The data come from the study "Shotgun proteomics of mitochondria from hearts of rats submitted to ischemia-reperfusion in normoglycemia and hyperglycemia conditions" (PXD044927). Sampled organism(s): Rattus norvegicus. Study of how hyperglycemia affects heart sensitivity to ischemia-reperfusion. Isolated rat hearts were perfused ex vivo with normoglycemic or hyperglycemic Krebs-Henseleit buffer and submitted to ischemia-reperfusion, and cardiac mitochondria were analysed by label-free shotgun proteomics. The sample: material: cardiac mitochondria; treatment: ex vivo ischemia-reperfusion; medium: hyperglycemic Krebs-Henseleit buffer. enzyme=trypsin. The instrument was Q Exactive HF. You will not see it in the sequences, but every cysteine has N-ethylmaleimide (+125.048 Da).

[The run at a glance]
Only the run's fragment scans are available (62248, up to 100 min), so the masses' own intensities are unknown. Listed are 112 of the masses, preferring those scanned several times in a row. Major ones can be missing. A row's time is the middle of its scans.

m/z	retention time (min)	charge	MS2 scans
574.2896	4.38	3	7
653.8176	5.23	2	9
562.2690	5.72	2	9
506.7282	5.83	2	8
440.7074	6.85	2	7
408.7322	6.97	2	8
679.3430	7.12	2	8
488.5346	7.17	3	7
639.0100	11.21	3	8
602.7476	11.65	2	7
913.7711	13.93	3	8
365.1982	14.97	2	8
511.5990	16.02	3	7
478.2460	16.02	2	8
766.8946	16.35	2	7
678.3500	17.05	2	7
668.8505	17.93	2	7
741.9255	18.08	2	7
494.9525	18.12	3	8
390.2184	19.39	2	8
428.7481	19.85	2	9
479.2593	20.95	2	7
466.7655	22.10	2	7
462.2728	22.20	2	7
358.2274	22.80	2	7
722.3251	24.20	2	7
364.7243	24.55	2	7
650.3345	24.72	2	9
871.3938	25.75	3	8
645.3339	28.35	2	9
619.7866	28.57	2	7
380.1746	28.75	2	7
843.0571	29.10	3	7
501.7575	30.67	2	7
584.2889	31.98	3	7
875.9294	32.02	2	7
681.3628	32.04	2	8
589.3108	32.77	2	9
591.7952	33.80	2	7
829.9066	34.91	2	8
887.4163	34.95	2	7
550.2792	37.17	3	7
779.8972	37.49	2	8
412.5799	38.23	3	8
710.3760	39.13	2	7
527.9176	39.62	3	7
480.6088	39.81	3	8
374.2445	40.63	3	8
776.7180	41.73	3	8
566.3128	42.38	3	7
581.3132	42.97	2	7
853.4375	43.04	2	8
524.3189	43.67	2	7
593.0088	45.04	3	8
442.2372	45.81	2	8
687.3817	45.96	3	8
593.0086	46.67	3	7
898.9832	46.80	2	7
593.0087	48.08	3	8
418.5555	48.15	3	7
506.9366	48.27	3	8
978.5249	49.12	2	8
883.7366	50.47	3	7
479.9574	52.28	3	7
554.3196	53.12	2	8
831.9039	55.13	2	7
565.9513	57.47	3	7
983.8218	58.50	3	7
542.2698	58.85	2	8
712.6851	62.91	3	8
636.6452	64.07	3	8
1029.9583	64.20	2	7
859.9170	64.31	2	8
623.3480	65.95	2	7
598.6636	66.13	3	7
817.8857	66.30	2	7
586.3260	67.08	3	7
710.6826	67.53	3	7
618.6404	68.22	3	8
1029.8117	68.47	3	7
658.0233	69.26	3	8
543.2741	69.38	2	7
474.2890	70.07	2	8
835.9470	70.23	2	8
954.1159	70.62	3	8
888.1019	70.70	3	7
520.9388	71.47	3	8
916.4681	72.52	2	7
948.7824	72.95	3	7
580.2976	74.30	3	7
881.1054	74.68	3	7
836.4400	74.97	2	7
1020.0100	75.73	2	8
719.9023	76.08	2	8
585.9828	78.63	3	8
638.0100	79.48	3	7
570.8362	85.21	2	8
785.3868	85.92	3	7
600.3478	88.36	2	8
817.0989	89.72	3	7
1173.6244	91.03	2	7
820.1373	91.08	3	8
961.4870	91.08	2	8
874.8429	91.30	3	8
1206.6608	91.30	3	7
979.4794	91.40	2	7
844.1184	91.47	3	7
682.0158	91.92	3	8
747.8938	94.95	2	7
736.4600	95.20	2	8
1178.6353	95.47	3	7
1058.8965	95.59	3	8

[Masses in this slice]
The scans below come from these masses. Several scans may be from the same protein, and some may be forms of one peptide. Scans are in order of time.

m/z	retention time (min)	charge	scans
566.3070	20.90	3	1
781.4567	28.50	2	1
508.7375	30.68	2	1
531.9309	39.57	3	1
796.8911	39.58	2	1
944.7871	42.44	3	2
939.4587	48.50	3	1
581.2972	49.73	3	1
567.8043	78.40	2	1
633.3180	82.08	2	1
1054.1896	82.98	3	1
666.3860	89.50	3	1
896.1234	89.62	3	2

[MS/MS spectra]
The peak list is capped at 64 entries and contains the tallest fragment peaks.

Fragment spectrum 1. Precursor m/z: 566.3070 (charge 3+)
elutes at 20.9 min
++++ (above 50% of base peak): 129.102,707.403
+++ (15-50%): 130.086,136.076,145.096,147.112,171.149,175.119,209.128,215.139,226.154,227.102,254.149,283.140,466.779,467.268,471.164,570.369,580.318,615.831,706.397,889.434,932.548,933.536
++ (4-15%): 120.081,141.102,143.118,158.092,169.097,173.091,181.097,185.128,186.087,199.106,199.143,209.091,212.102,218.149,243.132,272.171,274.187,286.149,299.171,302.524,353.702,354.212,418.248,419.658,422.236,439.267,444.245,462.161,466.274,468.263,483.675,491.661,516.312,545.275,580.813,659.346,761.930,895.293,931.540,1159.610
Rank 1: APNALAPEPEHPKGIR [99%]
From: a variant or close relative of Adenylate kinase 2, mitochondrial (Ak2, P29410)
What each peak is: 141.102 a2 | 158.092 y1-NH3 | 169.097 b2 | 175.119 y1 | 283.140 b3 | 299.171 int. NAL | 354.212 y6^2 | 439.267 a5 | 467.268 b5 | 570.369 y5 | 580.318 y10^2 | 615.831 y11^2 | 933.536 y8 | 1159.610 y10

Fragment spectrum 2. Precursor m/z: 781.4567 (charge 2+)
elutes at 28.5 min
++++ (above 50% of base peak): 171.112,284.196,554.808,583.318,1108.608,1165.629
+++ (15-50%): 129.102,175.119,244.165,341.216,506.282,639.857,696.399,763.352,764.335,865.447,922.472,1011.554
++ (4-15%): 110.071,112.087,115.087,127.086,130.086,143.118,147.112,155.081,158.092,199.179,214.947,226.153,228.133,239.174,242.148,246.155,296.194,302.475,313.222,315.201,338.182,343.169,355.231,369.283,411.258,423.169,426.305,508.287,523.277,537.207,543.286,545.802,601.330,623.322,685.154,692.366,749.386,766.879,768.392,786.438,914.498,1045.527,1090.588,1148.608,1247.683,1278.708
Rank 1: AVLLGPPGAGKGTQAPK [99%]
From: Adenylate kinase 2, mitochondrial (Ak2, P29410)
What each peak is: 127.086 int. GP-CO | 129.102 y1-H2O | 130.086 y1-NH3 | 143.118 a2 | 147.112 y1 | 155.081 int. GP | 171.112 b2 | 226.153 y2-H2O | 244.165 y2 | 284.196 b3 | 315.201 y3 | 506.282 y11^2 | 508.287 int. PPGAGK | 545.802 y12-H2O^2 | 554.808 y12^2 | 583.318 y13^2 | 601.330 y6 | 639.857 y14^2 | 696.399 y15^2 | 786.438 y8 | 914.498 y10 | 1011.554 y11 | 1090.588 y12-H2O | 1108.608 y12 | 1148.608 y13-NH3 | 1165.629 y13 | 1278.708 y14

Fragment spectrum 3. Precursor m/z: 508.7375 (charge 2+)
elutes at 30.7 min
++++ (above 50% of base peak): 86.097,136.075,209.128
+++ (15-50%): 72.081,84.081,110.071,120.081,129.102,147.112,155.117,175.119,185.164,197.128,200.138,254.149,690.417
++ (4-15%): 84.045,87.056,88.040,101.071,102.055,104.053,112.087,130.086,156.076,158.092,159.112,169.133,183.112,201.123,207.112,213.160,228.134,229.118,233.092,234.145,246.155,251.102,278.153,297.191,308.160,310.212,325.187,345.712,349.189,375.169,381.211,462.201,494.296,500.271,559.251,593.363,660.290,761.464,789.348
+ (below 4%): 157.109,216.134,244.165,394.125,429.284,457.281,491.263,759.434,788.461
Rank 1: NLETPSCK [99%]
From: Adenylate kinase 2, mitochondrial (Ak2, P29410)
What each peak is: 84.045 imm. E-H2O | 84.081 imm. K-NH3 | 86.097 imm. L/I | 87.056 a1 | 102.055 imm. E | 129.102 y1-H2O | 130.086 y1-NH3 | 147.112 y1 | 200.138 a2 | 228.134 b2 | 375.169 y2 | 462.201 y3 | 559.251 y4 | 789.348 y6

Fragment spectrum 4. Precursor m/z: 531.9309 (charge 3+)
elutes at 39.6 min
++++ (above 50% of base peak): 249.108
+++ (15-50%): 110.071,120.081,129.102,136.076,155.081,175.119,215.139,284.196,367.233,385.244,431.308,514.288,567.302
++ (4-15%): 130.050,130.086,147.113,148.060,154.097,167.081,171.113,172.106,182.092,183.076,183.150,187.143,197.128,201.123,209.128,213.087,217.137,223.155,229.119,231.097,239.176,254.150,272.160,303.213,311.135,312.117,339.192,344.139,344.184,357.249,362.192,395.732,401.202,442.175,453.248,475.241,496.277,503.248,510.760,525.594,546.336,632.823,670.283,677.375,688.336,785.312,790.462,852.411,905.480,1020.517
Rank 1: QAEMLDDLMDKRK selected as M+1 [99%]
From: Adenylate kinase 2, mitochondrial (Ak2, P29410)
What each peak is: 129.102 y1-H2O | 130.086 y1-NH3 | 147.113 y1 | 172.106 a2 | 182.092 b2-H2O | 183.076 b2-NH3 | 303.213 y2 | 311.135 b3-H2O | 312.117 b3-NH3 | 339.192 y5^2 | 395.732 y6^2 | 431.308 y3 | 442.175 b4-H2O | 453.248 y7^2 | 510.760 y8^2 | 525.594 p-H2O^3 | 546.336 y4 | 567.302 y9^2 | 632.823 y10^2 | 670.283 b6-H2O | 677.375 y5 | 688.336 y11-H2O^2 | 785.312 b7-H2O | 790.462 y6 | 905.480 y7 | 1020.517 y8

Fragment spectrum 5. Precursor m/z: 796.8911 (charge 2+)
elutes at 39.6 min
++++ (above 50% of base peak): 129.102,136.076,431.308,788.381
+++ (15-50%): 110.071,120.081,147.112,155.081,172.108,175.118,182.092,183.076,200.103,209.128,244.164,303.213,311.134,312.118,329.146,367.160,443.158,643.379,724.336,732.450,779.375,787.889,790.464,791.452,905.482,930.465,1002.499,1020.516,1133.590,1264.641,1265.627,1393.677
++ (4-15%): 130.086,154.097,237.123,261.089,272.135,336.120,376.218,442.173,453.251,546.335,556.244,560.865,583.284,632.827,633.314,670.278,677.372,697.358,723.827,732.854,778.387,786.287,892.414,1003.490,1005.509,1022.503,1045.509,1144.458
Rank 1: QAEMLDDLMDKRK [99%]
From: Adenylate kinase 2, mitochondrial (Ak2, P29410)
What each peak is: 129.102 y1-H2O | 130.086 y1-NH3 | 147.112 y1 | 172.108 a2 | 182.092 b2-H2O | 183.076 b2-NH3 | 200.103 b2 | 261.089 int. EM | 303.213 y2 | 311.134 b3-H2O | 312.118 b3-NH3 | 329.146 b3 | 431.308 y3 | 442.173 b4-H2O | 443.158 b4-NH3 | 453.251 y7^2 | 546.335 y4 | 556.244 b5-NH3 | 632.827 y10^2 | 670.278 b6-H2O | 677.372 y5 | 697.358 y11^2 | 723.827 b12^2 | 724.336 y12-NH3^2 | 732.854 y12^2 | 786.287 b7-NH3 | 787.889 p-H2O^2 | 788.381 p-NH3^2 | 790.464 y6 | 905.482 y7 | 1002.499 y8-H2O | 1003.490 y8-NH3 | 1020.516 y8 | 1133.590 y9 | 1144.458 b10-H2O | 1264.641 y10 | 1393.677 y11

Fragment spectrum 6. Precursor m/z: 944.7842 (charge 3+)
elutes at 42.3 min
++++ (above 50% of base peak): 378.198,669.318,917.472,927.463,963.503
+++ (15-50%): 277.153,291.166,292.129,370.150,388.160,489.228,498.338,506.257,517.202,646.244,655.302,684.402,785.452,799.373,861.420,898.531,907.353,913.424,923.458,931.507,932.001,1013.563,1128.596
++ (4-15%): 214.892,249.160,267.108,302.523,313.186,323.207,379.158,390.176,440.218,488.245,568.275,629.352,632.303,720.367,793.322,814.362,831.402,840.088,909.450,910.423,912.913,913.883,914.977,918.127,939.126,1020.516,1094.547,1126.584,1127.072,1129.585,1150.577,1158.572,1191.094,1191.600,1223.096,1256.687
Rank 1: SYHEEFNPPKEAM(+15.99)KDDITGEPLIR [99%]
From: Adenylate kinase 2, mitochondrial (Ak2, P29410)
What each peak is: 323.207 int. PPK | 370.150 b3-H2O | 388.160 b3 | 498.338 y4 | 517.202 b4 | 646.244 b5 | 684.402 y6 | 785.452 y7 | 793.322 b6 | 861.420 y22^3 | 898.531 y8 | 907.353 b7 | 914.977 y16^2 | 923.458 p-CH4SO^3 | 931.507 y17-CH4SO^2 | 932.001 y17-CH4SO^2 M+1 | 963.503 y17^2 | 1013.563 y9 | 1020.516 y18^2 | 1126.584 y20-CH4SO^2 | 1128.596 y10 | 1158.572 y20^2 | 1191.094 y21-CH4SO^2 | 1191.600 y21-CH4SO^2 M+1 | 1223.096 y21^2 | 1256.687 y11

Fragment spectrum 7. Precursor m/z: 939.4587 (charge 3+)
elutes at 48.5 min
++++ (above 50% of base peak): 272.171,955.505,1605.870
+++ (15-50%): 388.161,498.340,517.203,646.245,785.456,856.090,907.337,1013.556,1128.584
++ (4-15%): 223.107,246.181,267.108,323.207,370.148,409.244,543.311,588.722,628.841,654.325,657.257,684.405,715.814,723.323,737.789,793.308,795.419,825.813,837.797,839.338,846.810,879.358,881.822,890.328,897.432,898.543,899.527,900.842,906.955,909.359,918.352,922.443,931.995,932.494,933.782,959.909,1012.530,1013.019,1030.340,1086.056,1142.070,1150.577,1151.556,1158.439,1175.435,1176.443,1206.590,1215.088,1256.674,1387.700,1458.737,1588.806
Against scan 6, the neutral mass is about 15.98 Da lighter. Recurring here: that scan's b7, y4, y6, y7, y8, y9, y10 and y11. Shifted by that mass, divided by the ion's charge: that scan's y17^2 to 955.505, y18^2 to 1012.530, y20^2 to 1150.577, y21^2 to 1215.088, y22^3 to 856.090.
Rank 1: SYHEEFNPPKEAMKDDITGEPLIR [99%]
From: Adenylate kinase 2, mitochondrial (Ak2, P29410)
What each peak is: 223.107 a2 | 267.108 int. HE | 323.207 int. PPK | 370.148 b3-H2O | 388.161 b3 | 498.340 y4 | 517.203 b4 | 628.841 y11^2 | 646.245 b5 | 654.325 int. PPKEAM | 684.405 y6 | 785.456 y7 | 793.308 b6 | 856.090 y22^3 | 879.358 a7 | 890.328 b7-NH3 | 898.543 y8 | 907.337 b7 | 933.782 p-NH3^3 | 955.505 y17^2 | 959.909 b16^2 | 1012.530 y18^2 | 1013.556 y9 | 1086.056 y19^2 | 1128.584 y10 | 1142.070 y20-NH3^2 | 1150.577 y20^2 | 1206.590 y21-NH3^2 | 1215.088 y21^2 | 1256.674 y11 | 1387.700 y12 | 1458.737 y13

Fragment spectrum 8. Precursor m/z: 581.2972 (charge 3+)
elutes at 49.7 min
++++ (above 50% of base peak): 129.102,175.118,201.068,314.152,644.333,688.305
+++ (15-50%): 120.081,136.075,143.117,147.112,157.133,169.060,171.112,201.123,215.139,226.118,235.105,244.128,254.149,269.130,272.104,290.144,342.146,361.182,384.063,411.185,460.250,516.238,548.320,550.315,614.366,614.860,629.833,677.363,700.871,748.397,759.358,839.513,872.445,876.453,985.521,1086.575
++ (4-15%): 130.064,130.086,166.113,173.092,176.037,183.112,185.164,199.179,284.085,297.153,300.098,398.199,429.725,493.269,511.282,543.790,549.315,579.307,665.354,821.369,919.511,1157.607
Rank 1: LCAATATILDKPEDR [99%]
From: D-dopachrome decarboxylase (Ddt, P80254)
What each peak is: 175.118 y1 | 226.118 int. AAT-H2O | 244.128 int. AAT | 290.144 y2 | 314.152 a2 | 342.146 b2 | 493.269 y8^2 | 516.238 y4 | 543.790 y9^2 | 579.307 y10^2 | 629.833 y11^2 | 644.333 y5 | 665.354 y12^2 | 700.871 y13^2 | 759.358 y6 | 872.445 y7 | 985.521 y8 | 1086.575 y9 | 1157.607 y10

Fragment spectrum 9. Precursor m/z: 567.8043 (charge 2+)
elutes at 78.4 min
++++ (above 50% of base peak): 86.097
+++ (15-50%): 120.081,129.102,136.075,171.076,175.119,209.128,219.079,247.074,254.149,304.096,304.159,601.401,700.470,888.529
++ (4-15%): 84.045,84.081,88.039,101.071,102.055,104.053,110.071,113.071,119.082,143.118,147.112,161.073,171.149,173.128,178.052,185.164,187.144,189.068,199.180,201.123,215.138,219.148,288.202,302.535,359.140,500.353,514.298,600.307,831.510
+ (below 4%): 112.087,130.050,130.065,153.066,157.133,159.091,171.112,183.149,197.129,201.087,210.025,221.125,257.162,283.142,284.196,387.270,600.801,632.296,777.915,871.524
Rank 1: DMGMVTILVR [99%]
From: Bifunctional epoxide hydrolase 2 (Ephx2, P80299)
What each peak is: 86.097 imm. L/I | 88.039 a1 | 104.053 imm. M | 112.087 imm. R-NH3 | 161.073 int. MG-CO | 173.128 int. VT-CO | 175.119 y1 | 187.144 int. TI-CO | 189.068 int. MG | 197.129 int. TI-H2O | 201.123 int. VT | 215.138 int. TI | 219.079 a2 | 247.074 b2 | 257.162 y2-NH3 | 304.096 b3 | 387.270 y3 | 500.353 y4 | 601.401 y5 | 700.470 y6 | 831.510 y7 | 888.529 y8

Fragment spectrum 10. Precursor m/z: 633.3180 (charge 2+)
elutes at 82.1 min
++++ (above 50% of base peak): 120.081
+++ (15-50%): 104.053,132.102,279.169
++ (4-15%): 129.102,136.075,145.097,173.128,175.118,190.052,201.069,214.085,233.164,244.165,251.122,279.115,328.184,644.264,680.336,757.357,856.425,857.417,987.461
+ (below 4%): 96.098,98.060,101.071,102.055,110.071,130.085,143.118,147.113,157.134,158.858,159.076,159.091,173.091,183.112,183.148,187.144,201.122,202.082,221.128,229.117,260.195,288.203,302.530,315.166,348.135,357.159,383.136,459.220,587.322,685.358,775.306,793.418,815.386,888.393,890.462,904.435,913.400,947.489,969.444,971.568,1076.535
Rank 1: ATCKDLVMFI [99%]
From: a variant or close relative of Adenylate kinase 2, mitochondrial (Ak2, P29410)
What each peak is: 104.053 imm. M | 120.081 imm. F | 132.102 y1 | 145.097 a2 | 173.091 b2 | 201.122 int. DL-CO | 229.117 int. DL | 251.122 int. MF-CO | 279.115 int. MF | 279.169 y2 | 328.184 int. DLV | 357.159 int. CK | 383.136 b3-H2O | 644.264 b5 | 757.357 b6 | 856.425 b7 | 969.444 b8-H2O | 987.461 b8

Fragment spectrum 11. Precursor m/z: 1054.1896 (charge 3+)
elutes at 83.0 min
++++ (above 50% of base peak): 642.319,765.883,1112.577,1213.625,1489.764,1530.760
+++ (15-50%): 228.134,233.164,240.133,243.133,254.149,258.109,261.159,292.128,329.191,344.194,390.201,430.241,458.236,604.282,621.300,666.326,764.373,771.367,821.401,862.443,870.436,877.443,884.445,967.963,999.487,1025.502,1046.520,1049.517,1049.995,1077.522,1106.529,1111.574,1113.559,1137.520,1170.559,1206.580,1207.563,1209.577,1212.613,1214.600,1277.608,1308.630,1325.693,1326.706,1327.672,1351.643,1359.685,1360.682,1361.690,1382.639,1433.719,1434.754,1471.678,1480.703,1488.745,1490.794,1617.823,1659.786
Rank 1: SIPVFNYQLYFQEPGVAEAELEKNMSR selected as M+1 [50%]; alternatively SIPVFN(+0.98)YQLYFQEPGVAEAELEKNMSR [15%]; alternatively SIPVFNYQ(+0.98)LYFQEPGVAEAELEKNMSR [15%]; alternatively SIPVFNYQLYFQ(+0.98)EPGVAEAELEKNMSR [10%]
Either deamidation, or the instrument picked a heavier isotope.
From: Bifunctional epoxide hydrolase 2 (Ephx2, P80299)
What each peak is, assuming the first: 228.134 int. GVA | 254.149 int. PGV | 344.194 int. PVF | 621.300 int. PVFNY | 764.373 y6 | 765.883 y14^2 | 821.401 y15-H2O^2 | 877.443 y7 | 967.963 y17^2 | 1049.517 y18^2 | 1077.522 y9 | 1206.580 y10 | 1277.608 y11 | 1308.630 y22^2 | 1433.719 y13 | 1471.678 y25-NH3^2 | 1530.760 y14 | 1659.786 y15

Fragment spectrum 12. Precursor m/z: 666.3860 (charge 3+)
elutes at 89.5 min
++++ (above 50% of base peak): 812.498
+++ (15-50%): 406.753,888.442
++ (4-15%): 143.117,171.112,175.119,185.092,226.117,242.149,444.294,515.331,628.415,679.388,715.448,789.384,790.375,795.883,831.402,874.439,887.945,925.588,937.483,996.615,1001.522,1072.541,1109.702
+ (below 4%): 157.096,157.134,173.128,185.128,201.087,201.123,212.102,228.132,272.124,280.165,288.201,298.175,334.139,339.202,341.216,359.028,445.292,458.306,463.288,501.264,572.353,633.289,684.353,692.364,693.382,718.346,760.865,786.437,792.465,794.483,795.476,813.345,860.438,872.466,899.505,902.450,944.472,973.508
Rank 1: VAAFDLDGVLALPSIAGVLR [99%]
From: Bifunctional epoxide hydrolase 2 (Ephx2, P80299)
What each peak is: 143.117 a2 | 157.096 int. GV | 157.134 int. LA-CO | 171.112 b2 | 173.128 int. SI-CO | 175.119 y1 | 185.092 int. PS | 185.128 int. LA | 201.123 int. SI | 228.132 int. AGV | 242.149 b3 | 272.124 int. DGV | 280.165 int. LPS-H2O | 288.201 y2 | 298.175 int. LPS | 334.139 int. AFD | 341.216 int. GVLA | 406.753 y8^2 | 444.294 y4 | 463.288 y9^2 | 515.331 y5 | 628.415 y6 | 715.448 y7 | 789.384 b8 | 794.483 y8-H2O | 795.476 y8-NH3 | 812.498 y8 | 888.442 b9 | 925.588 y9 | 996.615 y10 | 1001.522 b10 | 1109.702 y11

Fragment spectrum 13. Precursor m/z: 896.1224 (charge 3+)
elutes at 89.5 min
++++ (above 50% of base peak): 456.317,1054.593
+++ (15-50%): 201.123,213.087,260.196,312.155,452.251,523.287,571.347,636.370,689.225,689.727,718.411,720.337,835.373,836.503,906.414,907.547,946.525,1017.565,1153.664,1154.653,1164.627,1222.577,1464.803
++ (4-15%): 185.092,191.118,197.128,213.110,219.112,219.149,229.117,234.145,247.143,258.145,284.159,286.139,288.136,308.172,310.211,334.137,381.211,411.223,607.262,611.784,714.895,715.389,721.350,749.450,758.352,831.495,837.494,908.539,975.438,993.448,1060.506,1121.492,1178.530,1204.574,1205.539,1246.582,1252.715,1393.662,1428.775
Rank 1: GIHCAIDASQTPDVVFASILAAFSK [99%]
From: Adenylate kinase 2, mitochondrial (Ak2, P29410)
What each peak is: 234.145 y2 | 308.172 b3 | 312.155 int. PDV | 381.211 y3 | 411.223 int. PDVV | 452.251 y4 | 523.287 y5 | 607.262 b5 | 611.784 b11^2 | 636.370 y6 | 720.337 b6 | 749.450 y7 | 758.352 b14-H2O^2 | 835.373 b7 | 836.503 y8 | 906.414 b8 | 975.438 b9-H2O | 993.448 b9 | 1054.593 y10 | 1121.492 b10 | 1153.664 y11 | 1205.539 b11-NH3 | 1252.715 y12 | 1464.803 y14

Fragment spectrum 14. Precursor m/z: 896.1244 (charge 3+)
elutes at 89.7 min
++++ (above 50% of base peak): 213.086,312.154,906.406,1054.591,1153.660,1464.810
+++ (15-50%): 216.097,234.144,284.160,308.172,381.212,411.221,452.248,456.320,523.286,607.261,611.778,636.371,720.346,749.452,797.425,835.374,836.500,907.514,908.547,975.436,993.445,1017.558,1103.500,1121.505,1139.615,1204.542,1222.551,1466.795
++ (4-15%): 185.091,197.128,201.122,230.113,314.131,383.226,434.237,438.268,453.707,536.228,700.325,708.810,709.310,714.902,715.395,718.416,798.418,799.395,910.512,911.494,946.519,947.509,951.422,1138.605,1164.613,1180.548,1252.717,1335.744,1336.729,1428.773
Same precursor as scan 13 and at about the same time. Shared peaks include scan 13's y4, y5, y6, y7, y10, y11, y12 and y14.
Rank 1: GIHCAIDASQTPDVVFASILAAFSK [99%]
From: Adenylate kinase 2, mitochondrial (Ak2, P29410)
What each peak is: 185.091 int. PD-CO | 201.122 int. SI | 213.086 int. PD | 216.097 int. SQ | 230.113 int. QT | 234.144 y2 | 308.172 b3 | 312.154 int. PDV | 314.131 int. TPD | 381.212 y3 | 411.221 int. PDVV | 434.237 y4-H2O | 452.248 y4 | 453.707 b8^2 | 523.286 y5 | 536.228 b4 | 607.261 b5 | 611.778 b11^2 | 636.371 y6 | 708.810 b13-H2O^2 | 709.310 b13-NH3^2 | 720.346 b6 | 749.452 y7 | 835.374 b7 | 906.406 b8 | 907.514 y9 | 975.436 b9-H2O | 993.445 b9 | 1054.591 y10 | 1103.500 b10-H2O | 1121.505 b10 | 1153.660 y11 | 1204.542 b11-H2O | 1222.551 b11 | 1252.717 y12 | 1464.810 y14

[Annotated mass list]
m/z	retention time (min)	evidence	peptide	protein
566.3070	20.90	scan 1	APNALAPEPEHPKGIR	a variant or close relative of Ak2
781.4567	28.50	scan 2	AVLLGPPGAGKGTQAPK	Ak2
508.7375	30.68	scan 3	NLETPSCK	Ak2
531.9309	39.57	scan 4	QAEMLDDLMDKRK selected as M+1	Ak2
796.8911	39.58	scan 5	QAEMLDDLMDKRK	Ak2
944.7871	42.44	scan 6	SYHEEFNPPKEAM(+15.99)KDDITGEPLIR	Ak2
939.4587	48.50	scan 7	SYHEEFNPPKEAMKDDITGEPLIR	Ak2
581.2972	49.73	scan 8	LCAATATILDKPEDR	Ddt
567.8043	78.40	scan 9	DMGMVTILVR	Ephx2
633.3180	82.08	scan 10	ATCKDLVMFI	a variant or close relative of Ak2
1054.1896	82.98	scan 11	SIPVFNYQLYFQEPGVAEAELEKNMSR selected as M+1 (uncertain)	Ephx2
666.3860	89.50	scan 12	VAAFDLDGVLALPSIAGVLR	Ephx2
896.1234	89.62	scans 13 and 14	GIHCAIDASQTPDVVFASILAAFSK	Ak2

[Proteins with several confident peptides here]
- Scans 1, 2, 3, 4, 5, 6, 7, 10, 13 and 14: 7 peptides of Adenylate kinase 2, mitochondrial (Ak2, P29410) or of its close relatives.
- Scans 9, 11 and 12: 3 peptides of Bifunctional epoxide hydrolase 2 (Ephx2, P80299). These scans cover residues 5-24, 195-204 and 375-401 of its 554 residues.